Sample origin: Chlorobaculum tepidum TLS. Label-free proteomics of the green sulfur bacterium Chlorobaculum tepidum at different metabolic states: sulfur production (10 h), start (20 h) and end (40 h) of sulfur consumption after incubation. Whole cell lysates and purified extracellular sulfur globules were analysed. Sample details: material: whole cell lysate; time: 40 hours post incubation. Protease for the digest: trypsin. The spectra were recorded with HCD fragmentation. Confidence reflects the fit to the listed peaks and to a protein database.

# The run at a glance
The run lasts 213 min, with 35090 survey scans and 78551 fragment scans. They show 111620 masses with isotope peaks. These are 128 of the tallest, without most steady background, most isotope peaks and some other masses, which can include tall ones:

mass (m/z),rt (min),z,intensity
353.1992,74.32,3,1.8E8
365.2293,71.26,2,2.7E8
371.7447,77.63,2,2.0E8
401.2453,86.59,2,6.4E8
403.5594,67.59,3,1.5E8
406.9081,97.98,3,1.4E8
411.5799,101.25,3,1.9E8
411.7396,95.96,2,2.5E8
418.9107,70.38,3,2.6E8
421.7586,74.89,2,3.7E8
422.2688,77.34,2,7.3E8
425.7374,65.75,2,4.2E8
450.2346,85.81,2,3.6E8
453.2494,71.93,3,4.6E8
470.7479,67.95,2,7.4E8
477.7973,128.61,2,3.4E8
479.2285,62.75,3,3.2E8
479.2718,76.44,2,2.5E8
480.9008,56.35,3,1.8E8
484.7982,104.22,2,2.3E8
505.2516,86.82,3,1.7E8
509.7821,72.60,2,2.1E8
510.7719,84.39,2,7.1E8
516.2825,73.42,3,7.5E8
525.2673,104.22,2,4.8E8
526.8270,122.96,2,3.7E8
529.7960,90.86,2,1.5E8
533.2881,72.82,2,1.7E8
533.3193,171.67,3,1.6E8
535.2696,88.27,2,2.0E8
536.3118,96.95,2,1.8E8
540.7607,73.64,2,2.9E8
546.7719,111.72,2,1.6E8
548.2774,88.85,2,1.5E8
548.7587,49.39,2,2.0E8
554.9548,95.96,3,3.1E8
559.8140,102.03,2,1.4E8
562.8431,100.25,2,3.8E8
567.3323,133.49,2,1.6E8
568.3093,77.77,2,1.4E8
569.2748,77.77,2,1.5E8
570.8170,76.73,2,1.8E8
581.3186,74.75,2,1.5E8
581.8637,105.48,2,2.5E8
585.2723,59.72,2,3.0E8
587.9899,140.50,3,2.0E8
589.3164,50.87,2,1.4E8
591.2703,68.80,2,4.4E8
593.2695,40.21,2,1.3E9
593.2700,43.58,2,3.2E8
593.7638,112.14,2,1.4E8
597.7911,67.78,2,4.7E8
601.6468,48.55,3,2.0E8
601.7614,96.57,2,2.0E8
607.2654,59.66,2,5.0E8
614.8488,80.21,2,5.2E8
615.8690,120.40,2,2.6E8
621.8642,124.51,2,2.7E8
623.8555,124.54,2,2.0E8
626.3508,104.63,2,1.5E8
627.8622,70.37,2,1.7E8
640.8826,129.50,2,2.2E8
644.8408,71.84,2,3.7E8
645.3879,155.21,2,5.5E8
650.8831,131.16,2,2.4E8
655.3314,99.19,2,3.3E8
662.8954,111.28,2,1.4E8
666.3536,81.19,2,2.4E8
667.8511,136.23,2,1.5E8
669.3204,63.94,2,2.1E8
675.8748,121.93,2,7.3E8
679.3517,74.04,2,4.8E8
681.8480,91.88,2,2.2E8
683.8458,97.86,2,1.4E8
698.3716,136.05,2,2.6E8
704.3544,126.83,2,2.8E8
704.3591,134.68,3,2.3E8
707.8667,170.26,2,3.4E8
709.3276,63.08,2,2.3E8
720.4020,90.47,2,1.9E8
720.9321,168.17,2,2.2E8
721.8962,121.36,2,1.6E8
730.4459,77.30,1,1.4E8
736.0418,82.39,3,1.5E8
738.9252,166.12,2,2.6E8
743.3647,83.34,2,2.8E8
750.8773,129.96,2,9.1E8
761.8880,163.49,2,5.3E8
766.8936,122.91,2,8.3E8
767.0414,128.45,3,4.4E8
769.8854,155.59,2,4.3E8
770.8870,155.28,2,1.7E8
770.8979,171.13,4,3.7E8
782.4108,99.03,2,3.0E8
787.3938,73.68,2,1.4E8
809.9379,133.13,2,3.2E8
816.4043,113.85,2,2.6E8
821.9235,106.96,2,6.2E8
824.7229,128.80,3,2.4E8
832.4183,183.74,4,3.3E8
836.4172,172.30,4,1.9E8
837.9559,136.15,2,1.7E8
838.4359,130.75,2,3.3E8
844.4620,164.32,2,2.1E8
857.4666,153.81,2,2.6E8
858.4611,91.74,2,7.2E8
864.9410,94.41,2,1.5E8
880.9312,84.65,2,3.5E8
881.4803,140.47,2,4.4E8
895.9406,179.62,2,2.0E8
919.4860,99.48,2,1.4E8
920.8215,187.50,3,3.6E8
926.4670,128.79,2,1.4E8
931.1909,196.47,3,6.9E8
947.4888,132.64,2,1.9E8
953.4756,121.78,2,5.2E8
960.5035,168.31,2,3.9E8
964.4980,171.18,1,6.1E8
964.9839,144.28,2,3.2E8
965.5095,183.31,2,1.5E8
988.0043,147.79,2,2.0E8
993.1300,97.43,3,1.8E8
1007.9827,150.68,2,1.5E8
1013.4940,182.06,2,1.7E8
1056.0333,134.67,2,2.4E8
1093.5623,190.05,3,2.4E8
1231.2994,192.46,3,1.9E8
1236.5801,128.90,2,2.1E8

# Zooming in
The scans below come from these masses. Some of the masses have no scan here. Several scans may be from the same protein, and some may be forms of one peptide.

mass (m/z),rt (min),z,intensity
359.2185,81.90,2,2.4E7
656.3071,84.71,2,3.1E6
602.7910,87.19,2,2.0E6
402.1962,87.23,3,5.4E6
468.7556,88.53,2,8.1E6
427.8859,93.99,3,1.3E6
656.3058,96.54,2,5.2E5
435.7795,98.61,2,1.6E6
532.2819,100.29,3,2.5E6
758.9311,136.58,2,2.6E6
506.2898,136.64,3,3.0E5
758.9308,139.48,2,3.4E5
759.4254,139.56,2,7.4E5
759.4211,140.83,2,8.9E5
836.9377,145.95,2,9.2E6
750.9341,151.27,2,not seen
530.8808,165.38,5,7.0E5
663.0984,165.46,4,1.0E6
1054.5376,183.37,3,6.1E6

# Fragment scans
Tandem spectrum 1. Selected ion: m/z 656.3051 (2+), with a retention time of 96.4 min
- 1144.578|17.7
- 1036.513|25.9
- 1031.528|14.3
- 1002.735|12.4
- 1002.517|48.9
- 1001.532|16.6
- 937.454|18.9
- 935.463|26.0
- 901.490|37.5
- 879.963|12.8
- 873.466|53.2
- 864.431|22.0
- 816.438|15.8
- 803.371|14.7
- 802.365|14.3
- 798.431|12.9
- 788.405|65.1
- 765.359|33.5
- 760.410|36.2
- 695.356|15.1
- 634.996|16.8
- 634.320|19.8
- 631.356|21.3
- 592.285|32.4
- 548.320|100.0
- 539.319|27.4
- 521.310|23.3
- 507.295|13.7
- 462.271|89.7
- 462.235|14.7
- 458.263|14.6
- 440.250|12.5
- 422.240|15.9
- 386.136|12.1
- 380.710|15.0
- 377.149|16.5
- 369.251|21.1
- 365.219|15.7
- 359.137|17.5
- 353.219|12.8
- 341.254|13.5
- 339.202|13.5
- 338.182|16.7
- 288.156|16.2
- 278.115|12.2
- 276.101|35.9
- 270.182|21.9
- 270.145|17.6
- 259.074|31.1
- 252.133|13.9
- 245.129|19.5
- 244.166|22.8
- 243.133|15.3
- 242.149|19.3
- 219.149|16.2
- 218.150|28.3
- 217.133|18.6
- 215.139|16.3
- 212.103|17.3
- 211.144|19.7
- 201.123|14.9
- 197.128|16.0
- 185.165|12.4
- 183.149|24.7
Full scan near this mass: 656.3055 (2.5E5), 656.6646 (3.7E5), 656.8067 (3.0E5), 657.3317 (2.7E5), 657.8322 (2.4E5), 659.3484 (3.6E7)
Plausible peptides:
* M[Oxidation]QTAVMGDPFAK (confidence 0.99)
From: Aldehyde dehydrogenase family protein (CT1573, Q8KC53)
What each peak is: y4 = 462.271; b2 = 276.101; y7 = 765.359; b2-NH3 = 259.074; y2 = 218.150; y9 = 935.463; y10 = 1036.513; y8 = 864.431; y6 = 634.320; b3-H2O = 359.137; b2-CH4SO = 212.103; b3 = 377.149; y3 = 365.219; y2-NH3 = 201.123
Looks chimeric with: SGYQRPVIEGGQM[Oxidation]PIYR [z=3] - y2 = 338.182; y4 = 548.320; b5 = 592.285; y5 = 695.356; b7 = 788.405; b8 = 901.490; y8 = 937.454; b11 = 1144.578

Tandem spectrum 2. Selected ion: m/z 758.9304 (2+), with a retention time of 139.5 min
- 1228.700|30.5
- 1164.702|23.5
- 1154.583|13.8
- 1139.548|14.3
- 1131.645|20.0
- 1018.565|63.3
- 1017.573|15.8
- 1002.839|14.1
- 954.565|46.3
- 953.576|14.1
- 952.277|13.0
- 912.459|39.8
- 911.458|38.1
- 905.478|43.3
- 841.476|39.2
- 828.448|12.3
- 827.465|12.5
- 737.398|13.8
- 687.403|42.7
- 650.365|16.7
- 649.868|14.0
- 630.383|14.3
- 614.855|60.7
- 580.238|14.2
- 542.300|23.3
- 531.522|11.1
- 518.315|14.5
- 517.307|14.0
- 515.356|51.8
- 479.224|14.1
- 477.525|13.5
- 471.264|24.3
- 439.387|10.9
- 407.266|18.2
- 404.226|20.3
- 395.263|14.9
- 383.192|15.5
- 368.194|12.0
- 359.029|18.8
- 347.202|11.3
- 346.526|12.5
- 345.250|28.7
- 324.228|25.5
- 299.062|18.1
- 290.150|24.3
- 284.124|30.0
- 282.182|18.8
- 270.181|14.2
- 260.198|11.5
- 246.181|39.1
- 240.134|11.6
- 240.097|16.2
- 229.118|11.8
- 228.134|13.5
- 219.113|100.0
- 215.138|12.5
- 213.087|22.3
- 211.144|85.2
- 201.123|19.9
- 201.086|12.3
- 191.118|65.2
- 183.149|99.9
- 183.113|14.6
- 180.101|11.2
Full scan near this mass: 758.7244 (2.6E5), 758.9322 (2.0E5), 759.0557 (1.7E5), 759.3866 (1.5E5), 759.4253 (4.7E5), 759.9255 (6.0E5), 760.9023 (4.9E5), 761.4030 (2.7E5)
Plausible peptides:
* FAAPILM[Oxidation]AGNGIVVK (confidence 0.90)
From: Aldehyde dehydrogenase family protein (CT1573, Q8KC53)
What each peak is: b2 = 219.113; a2 = 191.118; y5 = 515.356; y2 = 246.181; y3 = 345.250; internal-PIL = 324.228; b3 = 290.150; internal-PILM[Oxidation] = 471.264; internal-PILM[Oxidation]A = 542.300; internal-API = 282.182; y10 = 1017.573; internal-APIL = 395.263; internal-GIV = 270.181; y10-CH4SO = 953.576; internal-AAP = 240.134
Looks chimeric with: RPDLNSIDLEGATQM[Oxidation]VIGTAR [z=3] - y3 = 347.202; y4 = 404.226; y5 = 517.307; b8 = 911.458

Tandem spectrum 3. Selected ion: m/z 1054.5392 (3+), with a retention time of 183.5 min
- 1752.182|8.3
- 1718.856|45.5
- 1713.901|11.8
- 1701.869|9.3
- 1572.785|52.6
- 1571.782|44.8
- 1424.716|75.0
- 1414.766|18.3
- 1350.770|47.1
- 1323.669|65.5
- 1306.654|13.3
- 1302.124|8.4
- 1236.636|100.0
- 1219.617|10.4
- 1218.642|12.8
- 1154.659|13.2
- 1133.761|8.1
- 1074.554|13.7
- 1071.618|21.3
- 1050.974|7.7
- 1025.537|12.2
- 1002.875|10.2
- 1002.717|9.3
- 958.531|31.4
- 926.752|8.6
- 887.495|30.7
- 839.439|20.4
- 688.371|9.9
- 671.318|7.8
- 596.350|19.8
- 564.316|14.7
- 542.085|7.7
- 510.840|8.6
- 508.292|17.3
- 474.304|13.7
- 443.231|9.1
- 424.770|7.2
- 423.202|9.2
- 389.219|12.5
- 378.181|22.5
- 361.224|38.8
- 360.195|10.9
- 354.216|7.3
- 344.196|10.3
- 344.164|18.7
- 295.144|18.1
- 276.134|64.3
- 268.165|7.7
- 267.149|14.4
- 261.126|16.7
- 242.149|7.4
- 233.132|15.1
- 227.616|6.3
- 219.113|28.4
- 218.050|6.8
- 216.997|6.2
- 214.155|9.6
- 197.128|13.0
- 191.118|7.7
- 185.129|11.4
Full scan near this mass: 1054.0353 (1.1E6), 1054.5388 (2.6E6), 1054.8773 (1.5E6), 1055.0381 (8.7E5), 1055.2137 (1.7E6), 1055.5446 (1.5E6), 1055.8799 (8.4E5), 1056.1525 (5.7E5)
Plausible peptides:
* M[Oxidation]IVTINPATGEQLAEYPVM[Oxidation]IAGQIDSVLR (confidence 0.90)
From: Aldehyde dehydrogenase family protein (CT1573, Q8KC53)
What each peak is: y13-CH4SO = 1350.770; y9 = 958.531; y8 = 887.495; y10 = 1071.618; b8-NH3 = 839.439; y13 = 1414.766; b2 = 261.126; a2 = 233.132; y4 = 474.304; y19^2 = 1074.554; y11-CH4SO = 1154.659; b2-CH4SO = 197.128; y11 = 1218.642; b3 = 360.195; b6 = 688.371; b4-H2O = 443.231
Looks chimeric with: FAGIFFTSPNSVQFFLER [z=2] - b2 = 219.113; b3 = 276.134; b4 = 389.219; y4 = 564.316; y8 = 1025.537; y10 = 1236.636; y11 = 1323.669; y12 = 1424.716; y13 = 1571.782; y14 = 1718.856

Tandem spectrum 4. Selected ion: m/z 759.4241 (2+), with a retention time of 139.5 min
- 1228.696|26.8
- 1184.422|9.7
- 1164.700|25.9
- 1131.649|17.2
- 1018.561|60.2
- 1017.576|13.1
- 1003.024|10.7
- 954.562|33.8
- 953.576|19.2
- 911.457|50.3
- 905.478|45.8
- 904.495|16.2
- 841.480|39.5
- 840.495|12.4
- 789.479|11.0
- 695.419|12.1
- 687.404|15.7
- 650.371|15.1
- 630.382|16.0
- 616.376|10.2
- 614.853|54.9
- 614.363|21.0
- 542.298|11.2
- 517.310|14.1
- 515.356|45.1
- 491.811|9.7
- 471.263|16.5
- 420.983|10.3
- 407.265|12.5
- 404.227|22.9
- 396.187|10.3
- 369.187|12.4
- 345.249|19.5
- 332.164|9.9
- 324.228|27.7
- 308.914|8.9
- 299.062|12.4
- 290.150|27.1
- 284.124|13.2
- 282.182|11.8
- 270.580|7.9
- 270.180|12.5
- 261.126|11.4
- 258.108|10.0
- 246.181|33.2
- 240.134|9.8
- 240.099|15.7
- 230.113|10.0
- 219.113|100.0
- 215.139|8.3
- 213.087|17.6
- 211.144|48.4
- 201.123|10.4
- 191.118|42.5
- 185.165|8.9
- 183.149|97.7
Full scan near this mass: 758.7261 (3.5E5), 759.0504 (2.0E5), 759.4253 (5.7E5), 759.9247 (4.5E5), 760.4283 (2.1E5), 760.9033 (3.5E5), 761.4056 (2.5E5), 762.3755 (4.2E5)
Relative to scan 2, the neutral mass is about 0.99 Da heavier. The peaks in common include that scan's b2, b3, y2, y3 and y5. Shifted by that mass: that scan's y10 to 1018.561.
Plausible peptides:
* FAAPILM[Oxidation]AGN[Deamidated]GIVVK (confidence 0.99)
From: Aldehyde dehydrogenase family protein (CT1573, Q8KC53)
What each peak is: b2 = 219.113; internal-PI-CO = 183.149; y10 = 1018.561; y12^2 = 614.853; internal-PI = 211.144; y9 = 905.478; y5 = 515.356; a2 = 191.118; y9-CH4SO = 841.480; y10-CH4SO = 954.562; y2 = 246.181; internal-PIL = 324.228; b3 = 290.150; y12 = 1228.696; y12-CH4SO = 1164.700; y3 = 345.249; y11 = 1131.649; internal-PILM[Oxidation] = 471.263; y6 = 630.382; y7 = 687.404; y13^2 = 650.371; internal-GIV = 270.180; internal-API = 282.182; internal-LM[Oxidation] = 261.126; internal-PILM[Oxidation]A = 542.298; internal-LM[Oxidation]A = 332.164; internal-AAP = 240.134

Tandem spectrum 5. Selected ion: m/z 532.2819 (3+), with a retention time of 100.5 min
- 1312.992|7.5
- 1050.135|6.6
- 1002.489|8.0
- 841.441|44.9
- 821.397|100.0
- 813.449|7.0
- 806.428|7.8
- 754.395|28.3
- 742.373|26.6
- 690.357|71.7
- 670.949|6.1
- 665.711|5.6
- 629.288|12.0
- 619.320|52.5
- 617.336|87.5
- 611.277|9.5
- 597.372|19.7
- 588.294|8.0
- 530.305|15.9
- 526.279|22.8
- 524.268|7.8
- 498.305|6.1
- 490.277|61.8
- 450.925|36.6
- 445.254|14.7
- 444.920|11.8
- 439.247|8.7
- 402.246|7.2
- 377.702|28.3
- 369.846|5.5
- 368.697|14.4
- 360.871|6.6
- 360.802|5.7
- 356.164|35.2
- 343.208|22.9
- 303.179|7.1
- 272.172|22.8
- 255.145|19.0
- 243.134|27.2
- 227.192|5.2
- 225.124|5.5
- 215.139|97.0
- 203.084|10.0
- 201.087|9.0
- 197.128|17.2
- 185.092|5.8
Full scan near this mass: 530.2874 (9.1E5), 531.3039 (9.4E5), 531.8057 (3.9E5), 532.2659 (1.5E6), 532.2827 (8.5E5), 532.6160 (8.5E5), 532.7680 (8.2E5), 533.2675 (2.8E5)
Plausible peptides:
* EDLRDLVHSQVQR (confidence 0.99)
From: Aldehyde dehydrogenase family protein (CT1573, Q8KC53)
What each peak is: y5 = 617.336; b7 = 841.441; y11^3 = 450.925; y6^2 = 377.702; y6 = 754.395; b6 = 742.373; p-H2O^3 = 526.279; y4 = 530.305; y6-H2O^2 = 368.697; b5 = 629.288; b5-H2O = 611.277; b10-H2O^2 = 588.294; b9-H2O^2 = 524.268; y3 = 402.246; y2 = 303.179; a7 = 813.449; internal-LRDL = 498.305
Looks chimeric with: EIMAEFAPR [z=2] - b2 = 243.134; y2 = 272.172; y3 = 343.208; y4 = 490.277; y5 = 619.320; y6 = 690.357; y7 = 821.397

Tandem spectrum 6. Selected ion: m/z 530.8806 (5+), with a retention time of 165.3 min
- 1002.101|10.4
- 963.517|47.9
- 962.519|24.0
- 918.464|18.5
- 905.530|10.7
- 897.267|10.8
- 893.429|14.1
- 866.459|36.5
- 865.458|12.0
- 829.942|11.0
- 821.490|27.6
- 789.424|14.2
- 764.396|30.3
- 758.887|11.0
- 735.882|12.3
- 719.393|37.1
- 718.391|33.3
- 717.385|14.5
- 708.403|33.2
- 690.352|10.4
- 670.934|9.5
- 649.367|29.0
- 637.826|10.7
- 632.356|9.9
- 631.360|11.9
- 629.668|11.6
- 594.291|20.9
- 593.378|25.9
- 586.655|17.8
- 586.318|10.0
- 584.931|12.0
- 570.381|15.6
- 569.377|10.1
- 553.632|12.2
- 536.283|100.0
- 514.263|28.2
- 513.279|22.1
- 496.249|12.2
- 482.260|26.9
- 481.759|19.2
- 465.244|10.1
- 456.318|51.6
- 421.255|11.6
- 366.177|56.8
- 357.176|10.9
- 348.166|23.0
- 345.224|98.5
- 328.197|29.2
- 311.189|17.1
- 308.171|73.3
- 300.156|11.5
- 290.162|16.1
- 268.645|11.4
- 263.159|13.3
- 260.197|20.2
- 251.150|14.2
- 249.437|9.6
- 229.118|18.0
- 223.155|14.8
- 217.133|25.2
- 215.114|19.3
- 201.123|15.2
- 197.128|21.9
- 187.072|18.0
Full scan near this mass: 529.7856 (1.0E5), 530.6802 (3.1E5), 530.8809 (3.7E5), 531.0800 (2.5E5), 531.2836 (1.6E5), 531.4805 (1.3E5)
Plausible peptides:
* AVHIDLDEVDRLTGFM[Oxidation]IDHPVIK via the M+1 peak (confidence 0.99)
From: Aldehyde dehydrogenase family protein (CT1573, Q8KC53)
What each peak is: b5 = 536.283; b3 = 308.171; internal-HID = 366.177; y4 = 456.318; y6 = 708.403; b7 = 764.396; b6 = 649.367; y7 = 821.490; y5 = 593.378; y2 = 260.197; y15^3 13C = 586.655; b3-H2O = 290.162; b8 = 893.429; b6-H2O = 631.360; b4 = 421.255; b5^2 = 268.645; b14-H2O^2 = 758.887; internal-VHID = 465.244; y15^3 = 586.318

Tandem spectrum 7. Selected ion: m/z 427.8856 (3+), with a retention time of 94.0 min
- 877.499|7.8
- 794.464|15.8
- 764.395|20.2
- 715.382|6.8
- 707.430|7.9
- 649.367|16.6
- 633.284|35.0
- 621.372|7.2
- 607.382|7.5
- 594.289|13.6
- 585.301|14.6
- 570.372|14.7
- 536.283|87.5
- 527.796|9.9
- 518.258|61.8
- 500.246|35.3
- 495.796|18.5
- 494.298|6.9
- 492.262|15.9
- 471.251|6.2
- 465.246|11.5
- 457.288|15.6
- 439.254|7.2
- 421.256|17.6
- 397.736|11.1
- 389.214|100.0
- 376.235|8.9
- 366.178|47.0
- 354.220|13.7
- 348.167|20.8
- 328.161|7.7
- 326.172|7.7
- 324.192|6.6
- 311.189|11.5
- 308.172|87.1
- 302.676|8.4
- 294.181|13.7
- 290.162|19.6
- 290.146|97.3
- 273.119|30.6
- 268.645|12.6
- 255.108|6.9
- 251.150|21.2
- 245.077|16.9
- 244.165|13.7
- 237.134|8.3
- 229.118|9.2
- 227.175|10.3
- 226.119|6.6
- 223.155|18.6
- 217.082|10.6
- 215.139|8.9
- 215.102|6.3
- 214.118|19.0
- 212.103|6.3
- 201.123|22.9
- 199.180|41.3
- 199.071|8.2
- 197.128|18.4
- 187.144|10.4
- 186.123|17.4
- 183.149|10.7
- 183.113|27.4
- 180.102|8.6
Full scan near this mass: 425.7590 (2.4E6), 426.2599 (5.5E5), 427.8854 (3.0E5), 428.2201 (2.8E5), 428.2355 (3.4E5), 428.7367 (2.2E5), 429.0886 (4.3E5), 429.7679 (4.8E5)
Plausible peptides:
* AVHIDLDEVDR (confidence 0.99)
From: Aldehyde dehydrogenase family protein (CT1573, Q8KC53)
What each peak is: y3 = 389.214; y2 = 290.146; b5 = 536.283; b3 = 308.172; y4 = 518.258; internal-HID = 366.178; y4-H2O = 500.246; y5 = 633.284; y2-NH3 = 273.119; internal-ID-CO = 201.123; internal-HI = 251.150; b7 = 764.395; b3-H2O = 290.162; internal-HI-CO = 223.155; b4 = 421.256; internal-DE = 245.077; b6 = 649.367; b5^2 = 268.645; internal-VHID = 465.246; internal-DE-CO = 217.082; internal-ID = 229.118; internal-VH = 237.134; a6 = 621.372; internal-VD = 215.102

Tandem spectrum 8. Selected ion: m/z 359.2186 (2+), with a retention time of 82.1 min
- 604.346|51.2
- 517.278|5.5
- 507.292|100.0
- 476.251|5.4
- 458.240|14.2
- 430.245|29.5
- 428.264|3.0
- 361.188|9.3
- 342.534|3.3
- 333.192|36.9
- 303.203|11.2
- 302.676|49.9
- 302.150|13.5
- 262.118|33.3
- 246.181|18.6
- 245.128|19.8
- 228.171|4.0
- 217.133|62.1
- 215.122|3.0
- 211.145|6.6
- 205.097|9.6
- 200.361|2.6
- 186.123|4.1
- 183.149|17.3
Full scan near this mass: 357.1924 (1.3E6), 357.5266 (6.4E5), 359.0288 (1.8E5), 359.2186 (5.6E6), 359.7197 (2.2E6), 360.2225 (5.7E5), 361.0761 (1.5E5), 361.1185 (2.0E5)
Plausible peptides:
* LPFGGVK (confidence 0.95)
From: Aldehyde dehydrogenase family protein (CT1573, Q8KC53)
What each peak is: y5 = 507.292; internal-PF-CO = 217.133; y6 = 604.346; y6^2 = 302.676; internal-FGG = 262.118; internal-PF = 245.128; y2 = 246.181; a2 = 183.149; internal-PFGGV = 458.240; internal-PFG = 302.150; y3 = 303.203; internal-FG = 205.097; internal-FGGV = 361.188; b2 = 211.145; y2-H2O = 228.171

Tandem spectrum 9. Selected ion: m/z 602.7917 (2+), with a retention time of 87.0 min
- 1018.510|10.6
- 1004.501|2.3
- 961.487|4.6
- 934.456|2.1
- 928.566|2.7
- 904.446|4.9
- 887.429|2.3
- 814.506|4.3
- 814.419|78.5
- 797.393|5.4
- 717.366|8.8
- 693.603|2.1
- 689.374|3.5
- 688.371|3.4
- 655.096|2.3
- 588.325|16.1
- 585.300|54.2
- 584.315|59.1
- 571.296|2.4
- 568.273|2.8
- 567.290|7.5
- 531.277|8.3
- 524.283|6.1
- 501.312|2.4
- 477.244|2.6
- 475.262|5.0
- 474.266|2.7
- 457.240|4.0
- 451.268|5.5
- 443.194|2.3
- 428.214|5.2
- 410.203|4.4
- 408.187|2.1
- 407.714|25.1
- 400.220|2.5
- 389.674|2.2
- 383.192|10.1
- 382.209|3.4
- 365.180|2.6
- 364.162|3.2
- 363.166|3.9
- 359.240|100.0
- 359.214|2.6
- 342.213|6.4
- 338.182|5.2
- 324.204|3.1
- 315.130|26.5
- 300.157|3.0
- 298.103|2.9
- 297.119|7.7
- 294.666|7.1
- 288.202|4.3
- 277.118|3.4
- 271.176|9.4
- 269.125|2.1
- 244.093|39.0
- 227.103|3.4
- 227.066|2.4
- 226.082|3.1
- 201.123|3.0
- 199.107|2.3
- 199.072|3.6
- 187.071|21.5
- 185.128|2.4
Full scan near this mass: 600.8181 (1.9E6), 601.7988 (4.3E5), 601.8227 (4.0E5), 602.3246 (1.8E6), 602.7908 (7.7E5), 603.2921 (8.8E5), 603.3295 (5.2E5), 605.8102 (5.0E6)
Plausible peptides:
* DAGFPEHLYR (confidence 0.99)
From: Aldehyde dehydrogenase family protein (CT1573, Q8KC53)
What each peak is: y6 = 814.419; b3 = 244.093; y6^2 = 407.714; b2 = 187.071; y4 = 588.325; y8 = 1018.510; y5 = 717.366; y3 = 451.268; y6-NH3 = 797.393; y2 = 338.182; y7 = 961.487; internal-PEH = 364.162; b3-H2O = 226.082; internal-PEHL = 477.244; y4-NH3 = 571.296

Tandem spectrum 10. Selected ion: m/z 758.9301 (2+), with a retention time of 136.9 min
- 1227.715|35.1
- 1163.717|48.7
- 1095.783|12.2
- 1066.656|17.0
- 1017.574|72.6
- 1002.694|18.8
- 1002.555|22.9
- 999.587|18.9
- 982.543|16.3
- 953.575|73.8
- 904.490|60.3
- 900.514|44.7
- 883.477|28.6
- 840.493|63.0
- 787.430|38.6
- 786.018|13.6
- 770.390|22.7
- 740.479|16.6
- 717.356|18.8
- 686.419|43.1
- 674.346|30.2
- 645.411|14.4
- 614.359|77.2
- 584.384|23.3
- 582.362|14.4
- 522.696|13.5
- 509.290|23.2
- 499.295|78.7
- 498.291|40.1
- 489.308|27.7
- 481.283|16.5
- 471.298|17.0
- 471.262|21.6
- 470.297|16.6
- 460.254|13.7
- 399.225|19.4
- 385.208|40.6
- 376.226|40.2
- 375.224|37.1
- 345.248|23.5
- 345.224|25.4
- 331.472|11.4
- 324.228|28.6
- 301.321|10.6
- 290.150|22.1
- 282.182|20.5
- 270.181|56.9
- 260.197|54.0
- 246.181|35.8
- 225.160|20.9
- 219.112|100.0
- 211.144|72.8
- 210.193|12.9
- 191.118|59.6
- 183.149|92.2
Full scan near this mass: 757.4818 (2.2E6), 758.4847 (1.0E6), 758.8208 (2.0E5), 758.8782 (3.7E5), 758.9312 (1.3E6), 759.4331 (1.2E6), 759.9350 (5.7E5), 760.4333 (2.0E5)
The same precursor as scan 2, but 3 min earlier. Shared peaks include that scan's b2, b3, y2, y3 and y10.
Plausible peptides:
* FAAPILM[Oxidation]AGNGIVVK (confidence 0.99)
From: Aldehyde dehydrogenase family protein (CT1573, Q8KC53)
What each peak is: b2 = 219.112; y12^2 = 614.359; y10-CH4SO = 953.575; y10 = 1017.574; y9-CH4SO = 840.493; y9 = 904.490; a2 = 191.118; internal-GIV = 270.181; y12-CH4SO = 1163.717; y7 = 686.419; y2 = 246.181; y12 = 1227.715; internal-PIL = 324.228; y3 = 345.248; y10^2 = 509.290; b3 = 290.150; internal-PILM[Oxidation] = 471.262; internal-API = 282.182; y11-CH4SO = 1066.656; y12-CH4SO^2 = 582.362

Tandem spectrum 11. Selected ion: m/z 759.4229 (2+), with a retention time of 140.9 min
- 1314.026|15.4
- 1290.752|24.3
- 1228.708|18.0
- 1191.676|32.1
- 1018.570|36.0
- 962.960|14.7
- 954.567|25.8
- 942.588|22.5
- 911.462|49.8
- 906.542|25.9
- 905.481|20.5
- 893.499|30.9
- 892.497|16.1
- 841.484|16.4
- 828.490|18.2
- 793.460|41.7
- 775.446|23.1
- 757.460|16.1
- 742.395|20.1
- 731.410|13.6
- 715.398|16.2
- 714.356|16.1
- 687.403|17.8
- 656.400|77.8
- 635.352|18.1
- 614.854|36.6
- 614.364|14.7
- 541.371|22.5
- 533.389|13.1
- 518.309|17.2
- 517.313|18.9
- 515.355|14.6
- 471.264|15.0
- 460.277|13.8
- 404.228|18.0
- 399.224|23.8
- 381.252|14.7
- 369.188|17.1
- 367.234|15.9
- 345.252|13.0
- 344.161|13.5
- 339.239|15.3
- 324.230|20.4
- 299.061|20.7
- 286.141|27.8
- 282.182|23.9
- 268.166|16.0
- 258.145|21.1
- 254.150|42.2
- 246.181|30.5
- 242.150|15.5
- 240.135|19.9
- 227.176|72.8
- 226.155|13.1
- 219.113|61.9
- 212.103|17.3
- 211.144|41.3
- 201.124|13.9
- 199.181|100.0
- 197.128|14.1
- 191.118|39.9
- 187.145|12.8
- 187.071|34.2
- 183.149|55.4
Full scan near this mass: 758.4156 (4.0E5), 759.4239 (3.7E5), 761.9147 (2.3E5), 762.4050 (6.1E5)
Same precursor as scan 4. Recurring here: that scan's y2, y3, y5, y7, y9, y10, y12 and y12^2.
Plausible peptides:
* FAAPILM[Oxidation]AGN[Deamidated]GIVVK (confidence 0.95)
From: Aldehyde dehydrogenase family protein (CT1573, Q8KC53)
What each peak is: b2 = 219.113; a2 = 191.118; y12^2 = 614.854; y10 = 1018.570; y2 = 246.181; y10-CH4SO = 954.567; y9 = 905.481; b7-H2O = 742.395; y12 = 1228.708; y7 = 687.403; b4-H2O = 369.188; y9-CH4SO = 841.484; y5 = 515.355; y3 = 345.252

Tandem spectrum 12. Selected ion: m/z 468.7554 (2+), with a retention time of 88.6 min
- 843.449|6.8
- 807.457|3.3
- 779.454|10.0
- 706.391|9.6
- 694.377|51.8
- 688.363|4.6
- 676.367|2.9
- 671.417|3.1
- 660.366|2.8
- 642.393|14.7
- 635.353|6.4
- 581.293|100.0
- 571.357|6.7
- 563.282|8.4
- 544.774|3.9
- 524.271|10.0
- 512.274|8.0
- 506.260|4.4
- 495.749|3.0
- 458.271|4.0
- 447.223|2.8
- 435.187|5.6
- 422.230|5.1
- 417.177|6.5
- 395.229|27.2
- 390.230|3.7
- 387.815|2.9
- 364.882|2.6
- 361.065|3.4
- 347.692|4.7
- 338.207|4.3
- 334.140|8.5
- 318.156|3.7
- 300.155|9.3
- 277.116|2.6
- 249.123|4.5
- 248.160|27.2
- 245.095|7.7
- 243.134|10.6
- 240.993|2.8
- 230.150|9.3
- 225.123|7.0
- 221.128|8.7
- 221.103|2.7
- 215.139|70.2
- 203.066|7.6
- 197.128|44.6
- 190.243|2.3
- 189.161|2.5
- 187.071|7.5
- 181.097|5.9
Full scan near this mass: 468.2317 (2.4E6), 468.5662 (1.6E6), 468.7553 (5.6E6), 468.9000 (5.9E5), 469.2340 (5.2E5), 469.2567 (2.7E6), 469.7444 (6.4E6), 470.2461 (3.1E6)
Plausible peptides:
* EIIGEFTK (confidence 0.99)
From: Aldehyde dehydrogenase family protein (CT1573, Q8KC53)
What each peak is: y5 = 581.293; a2 = 215.139; y6 = 694.377; y2 = 248.160; y3 = 395.229; b2 = 243.134; y4 = 524.271; y2-H2O = 230.150; internal-IGE = 300.155; internal-FT-CO = 221.128; internal-GEF = 334.140; y5-H2O = 563.282; internal-GE = 187.071; b2-H2O = 225.123; internal-GEFT = 435.187; y6^2 = 347.692; internal-FT = 249.123; y4-H2O = 506.260; b3-H2O = 338.207; y7 = 807.457; y6-H2O = 676.367; internal-IGEF = 447.223; internal-EF = 277.116

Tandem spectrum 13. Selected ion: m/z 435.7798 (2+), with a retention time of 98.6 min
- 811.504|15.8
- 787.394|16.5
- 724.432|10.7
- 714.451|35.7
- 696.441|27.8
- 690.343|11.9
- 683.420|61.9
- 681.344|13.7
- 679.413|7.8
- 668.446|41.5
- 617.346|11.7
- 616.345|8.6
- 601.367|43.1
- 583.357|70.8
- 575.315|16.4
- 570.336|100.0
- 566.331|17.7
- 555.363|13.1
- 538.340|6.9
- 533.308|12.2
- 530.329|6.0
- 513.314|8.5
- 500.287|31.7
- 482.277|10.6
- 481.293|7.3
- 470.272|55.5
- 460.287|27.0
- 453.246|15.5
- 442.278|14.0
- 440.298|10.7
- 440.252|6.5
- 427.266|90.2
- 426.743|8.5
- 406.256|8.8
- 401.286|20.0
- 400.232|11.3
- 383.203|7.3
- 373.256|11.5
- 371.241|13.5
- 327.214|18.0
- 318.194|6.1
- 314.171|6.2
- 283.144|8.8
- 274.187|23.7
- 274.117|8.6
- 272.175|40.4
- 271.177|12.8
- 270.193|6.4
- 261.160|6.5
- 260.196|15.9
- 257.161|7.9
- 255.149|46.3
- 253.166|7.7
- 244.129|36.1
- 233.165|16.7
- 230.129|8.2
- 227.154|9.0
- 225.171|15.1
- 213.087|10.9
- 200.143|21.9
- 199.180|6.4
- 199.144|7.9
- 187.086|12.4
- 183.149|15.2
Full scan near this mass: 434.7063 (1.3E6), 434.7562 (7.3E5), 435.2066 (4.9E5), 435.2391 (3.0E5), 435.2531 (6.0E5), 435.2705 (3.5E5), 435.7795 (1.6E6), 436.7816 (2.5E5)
Plausible peptides:
* RLAELLR (confidence 0.60)
* RIAEIIR (confidence 0.35)
From: Aldehyde dehydrogenase family protein (CT1573, Q8KC53)
What each peak is for the first candidate: p-NH3^2 = 427.266; b5 = 583.357; b4 = 470.272; y5 = 601.367; a6 = 668.446; y6 = 714.451; b6 = 696.441; y3 = 401.286; b5-NH3 = 566.331; b4-NH3 = 453.246; a4 = 442.278; a5 = 555.363; y2-NH3 = 271.177; b6-NH3 = 679.413; b2-NH3 = 253.166; b2 = 270.193; internal-LAE = 314.171; y4 = 530.329

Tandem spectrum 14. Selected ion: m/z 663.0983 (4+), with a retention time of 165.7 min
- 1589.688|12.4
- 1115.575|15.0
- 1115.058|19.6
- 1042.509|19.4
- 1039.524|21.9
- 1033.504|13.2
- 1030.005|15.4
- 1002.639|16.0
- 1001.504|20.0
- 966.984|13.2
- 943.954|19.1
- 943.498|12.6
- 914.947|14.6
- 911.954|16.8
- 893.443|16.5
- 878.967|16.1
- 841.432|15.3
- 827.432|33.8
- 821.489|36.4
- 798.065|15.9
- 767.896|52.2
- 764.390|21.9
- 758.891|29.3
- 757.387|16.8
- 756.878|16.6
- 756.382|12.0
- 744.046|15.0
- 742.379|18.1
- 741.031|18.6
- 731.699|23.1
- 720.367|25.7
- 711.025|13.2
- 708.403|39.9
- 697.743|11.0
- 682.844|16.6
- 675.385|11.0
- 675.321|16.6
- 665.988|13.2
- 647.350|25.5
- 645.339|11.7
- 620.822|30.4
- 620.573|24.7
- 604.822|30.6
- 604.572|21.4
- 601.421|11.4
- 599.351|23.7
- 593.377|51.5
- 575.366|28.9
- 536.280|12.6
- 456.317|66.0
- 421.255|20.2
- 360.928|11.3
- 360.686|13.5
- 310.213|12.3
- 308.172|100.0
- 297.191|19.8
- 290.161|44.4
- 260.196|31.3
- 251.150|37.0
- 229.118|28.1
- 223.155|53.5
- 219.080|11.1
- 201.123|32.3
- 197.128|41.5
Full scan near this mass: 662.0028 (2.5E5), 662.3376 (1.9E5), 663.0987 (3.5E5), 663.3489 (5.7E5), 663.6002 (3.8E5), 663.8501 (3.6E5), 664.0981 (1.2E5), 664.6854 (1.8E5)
Relative to scan 7, the neutral mass is about 1367.73 Da heavier. Shared peaks include scan 7's b3, b4, b5 and b7.
Plausible peptides:
* AVHIDLDEVDRLTGFM[Oxidation]IDHPVIK (confidence 0.99)
From: Aldehyde dehydrogenase family protein (CT1573, Q8KC53)
What each peak is: b3 = 308.172; y4 = 456.317; internal-HI-CO = 223.155; b14^2 = 767.896; y5 = 593.377; b3-H2O = 290.161; internal-PV = 197.128; y6 = 708.403; internal-HI = 251.150; y7 = 821.489; internal-ID-CO = 201.123; y2 = 260.196; y21^4 13C = 620.822; b14-H2O^2 = 758.891; internal-ID = 229.118; y21^4 = 620.573; b7 = 764.390; b4 = 421.255; y5^2 = 297.191; y19^2 = 1115.058; b8 = 893.443; y15^2 = 878.967; b15^2 = 841.432; y9 = 1115.575; b16^2 = 914.947; b5 = 536.280; y16^2 = 943.498; internal-PVI = 310.213; y22^4 = 645.339

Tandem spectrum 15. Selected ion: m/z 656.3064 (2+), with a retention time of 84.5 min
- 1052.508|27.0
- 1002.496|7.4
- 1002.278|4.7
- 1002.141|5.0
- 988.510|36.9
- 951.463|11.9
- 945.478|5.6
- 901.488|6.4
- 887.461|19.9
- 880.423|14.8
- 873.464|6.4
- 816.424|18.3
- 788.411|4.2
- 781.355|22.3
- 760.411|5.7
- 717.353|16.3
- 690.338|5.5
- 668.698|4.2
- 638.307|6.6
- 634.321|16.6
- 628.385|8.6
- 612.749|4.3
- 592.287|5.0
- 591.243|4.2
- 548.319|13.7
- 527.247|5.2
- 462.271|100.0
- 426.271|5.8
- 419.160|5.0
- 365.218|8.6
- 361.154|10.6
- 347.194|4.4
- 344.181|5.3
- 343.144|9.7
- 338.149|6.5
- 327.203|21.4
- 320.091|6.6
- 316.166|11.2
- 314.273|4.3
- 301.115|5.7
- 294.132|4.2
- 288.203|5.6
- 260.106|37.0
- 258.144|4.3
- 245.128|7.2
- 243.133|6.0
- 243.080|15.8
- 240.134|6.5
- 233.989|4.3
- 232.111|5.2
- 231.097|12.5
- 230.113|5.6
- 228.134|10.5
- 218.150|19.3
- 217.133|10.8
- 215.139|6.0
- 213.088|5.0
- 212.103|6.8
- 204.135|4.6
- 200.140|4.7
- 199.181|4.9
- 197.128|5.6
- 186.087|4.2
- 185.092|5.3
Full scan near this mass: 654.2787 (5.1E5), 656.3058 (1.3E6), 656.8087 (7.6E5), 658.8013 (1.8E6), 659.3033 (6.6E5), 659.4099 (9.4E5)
The same precursor as scan 1, but 12 min earlier. A modification may sit on another residue here, which would move the fragments between the two sites. The peaks in common include scan 1's y2, y3, y4 and y6.
Plausible peptides:
* MQTAVM[Oxidation]GDPFAK (confidence 0.99)
From: Aldehyde dehydrogenase family protein (CT1573, Q8KC53)
What each peak is: y4 = 462.271; b2 = 260.106; y10-CH4SO = 988.510; y10 = 1052.508; y7 = 781.355; y9-CH4SO = 887.461; y2 = 218.150; y8-CH4SO = 816.424; y6 = 634.321; y7-CH4SO = 717.353; b2-NH3 = 243.080; y8 = 880.423; y9 = 951.463; internal-PFA = 316.166; internal-PF-CO = 217.133; b3 = 361.154; b3-H2O = 343.144; y3 = 365.218; internal-PF = 245.128; internal-QT-H2O = 212.103; internal-M[Oxidation]GD = 320.091; internal-QT = 230.113; internal-DP-CO = 185.092; a2 = 232.111; internal-VM[Oxidation]GD = 419.160; internal-DP = 213.088; y2-H2O = 200.140

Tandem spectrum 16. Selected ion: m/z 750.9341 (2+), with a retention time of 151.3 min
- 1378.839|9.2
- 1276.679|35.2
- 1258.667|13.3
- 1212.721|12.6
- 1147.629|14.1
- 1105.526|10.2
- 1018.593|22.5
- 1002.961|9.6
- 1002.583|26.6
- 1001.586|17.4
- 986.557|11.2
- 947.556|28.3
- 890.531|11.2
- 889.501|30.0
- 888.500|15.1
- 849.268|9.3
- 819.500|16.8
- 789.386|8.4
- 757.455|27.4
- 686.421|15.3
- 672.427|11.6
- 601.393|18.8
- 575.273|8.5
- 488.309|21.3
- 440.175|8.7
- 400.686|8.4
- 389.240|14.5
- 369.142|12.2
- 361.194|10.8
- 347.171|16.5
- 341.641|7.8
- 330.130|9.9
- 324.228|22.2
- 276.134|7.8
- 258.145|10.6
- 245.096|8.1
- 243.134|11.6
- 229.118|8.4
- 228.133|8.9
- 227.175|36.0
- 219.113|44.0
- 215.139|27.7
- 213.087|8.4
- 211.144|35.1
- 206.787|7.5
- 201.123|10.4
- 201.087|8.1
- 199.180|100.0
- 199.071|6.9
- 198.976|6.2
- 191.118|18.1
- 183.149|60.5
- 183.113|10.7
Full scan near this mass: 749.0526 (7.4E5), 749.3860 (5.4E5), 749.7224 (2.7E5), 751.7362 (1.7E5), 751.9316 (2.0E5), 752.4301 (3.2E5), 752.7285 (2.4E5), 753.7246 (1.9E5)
Against scan 10, this peptide measures about 15.99 Da lighter. Recurring here: scan 10's b2 and y7. Moved by the same mass: scan 10's y9 to 888.500, y10 to 1001.586.
Plausible peptides:
* FAAPILMAGNGIVVK (confidence 0.90)
From: Aldehyde dehydrogenase family protein (CT1573, Q8KC53)
What each peak is: b2 = 219.113; y8 = 757.455; a2 = 191.118; y10 = 1001.586; y7 = 686.421; y9 = 888.500
Looks chimeric with: IIEEAGAFAIVLEK [z=2] - b2 = 227.175; y3 = 389.240; y4 = 488.309; y5 = 601.393; y6 = 672.427; y7 = 819.500; y8 = 890.531; y9 = 947.556; y10 = 1018.593; y12 = 1276.679

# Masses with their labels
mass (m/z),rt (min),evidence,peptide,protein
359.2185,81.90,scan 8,LPFGGVK,Aldehyde dehydrogenase family protein (Q8KC53)
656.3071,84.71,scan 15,MQTAVM[Oxidation]GDPFAK,Aldehyde dehydrogenase family protein (Q8KC53)
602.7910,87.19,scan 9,DAGFPEHLYR,Aldehyde dehydrogenase family protein (Q8KC53)
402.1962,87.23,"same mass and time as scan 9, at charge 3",DAGFPEHLYR,Aldehyde dehydrogenase family protein (Q8KC53)
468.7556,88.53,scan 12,EIIGEFTK,Aldehyde dehydrogenase family protein (Q8KC53)
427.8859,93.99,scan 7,AVHIDLDEVDR,Aldehyde dehydrogenase family protein (Q8KC53)
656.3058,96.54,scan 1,M[Oxidation]QTAVMGDPFAK,Aldehyde dehydrogenase family protein (Q8KC53)
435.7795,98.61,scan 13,RLAELLR (I or L uncertain),Aldehyde dehydrogenase family protein (Q8KC53)
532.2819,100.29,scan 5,EDLRDLVHSQVQR,Aldehyde dehydrogenase family protein (Q8KC53)
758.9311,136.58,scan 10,FAAPILM[Oxidation]AGNGIVVK,Aldehyde dehydrogenase family protein (Q8KC53)
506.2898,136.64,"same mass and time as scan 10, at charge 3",FAAPILM[Oxidation]AGNGIVVK,Aldehyde dehydrogenase family protein (Q8KC53)
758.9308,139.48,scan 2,FAAPILM[Oxidation]AGNGIVVK,Aldehyde dehydrogenase family protein (Q8KC53)
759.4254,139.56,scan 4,FAAPILM[Oxidation]AGN[Deamidated]GIVVK,Aldehyde dehydrogenase family protein (Q8KC53)
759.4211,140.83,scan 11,FAAPILM[Oxidation]AGN[Deamidated]GIVVK,Aldehyde dehydrogenase family protein (Q8KC53)
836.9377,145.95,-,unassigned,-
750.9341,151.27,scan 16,FAAPILMAGNGIVVK,Aldehyde dehydrogenase family protein (Q8KC53)
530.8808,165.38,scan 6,AVHIDLDEVDRLTGFM[Oxidation]IDHPVIK via the M+1 peak,Aldehyde dehydrogenase family protein (Q8KC53)
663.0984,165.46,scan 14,AVHIDLDEVDRLTGFM[Oxidation]IDHPVIK,Aldehyde dehydrogenase family protein (Q8KC53)
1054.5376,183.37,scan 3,M[Oxidation]IVTINPATGEQLAEYPVM[Oxidation]IAGQIDSVLR,Aldehyde dehydrogenase family protein (Q8KC53)

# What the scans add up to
- Scans 1, 2, 3, 4, 5, 6, 7, 8, 9, 10, 11, 12, 13, 14, 15 and 16: 10 peptides of Aldehyde dehydrogenase family protein (CT1573, Q8KC53). These scans cover residues 1-29, 52-58, 139-153, 171-203, 276-283, 289-300, 310-322 and 426-432 of its 457 residues.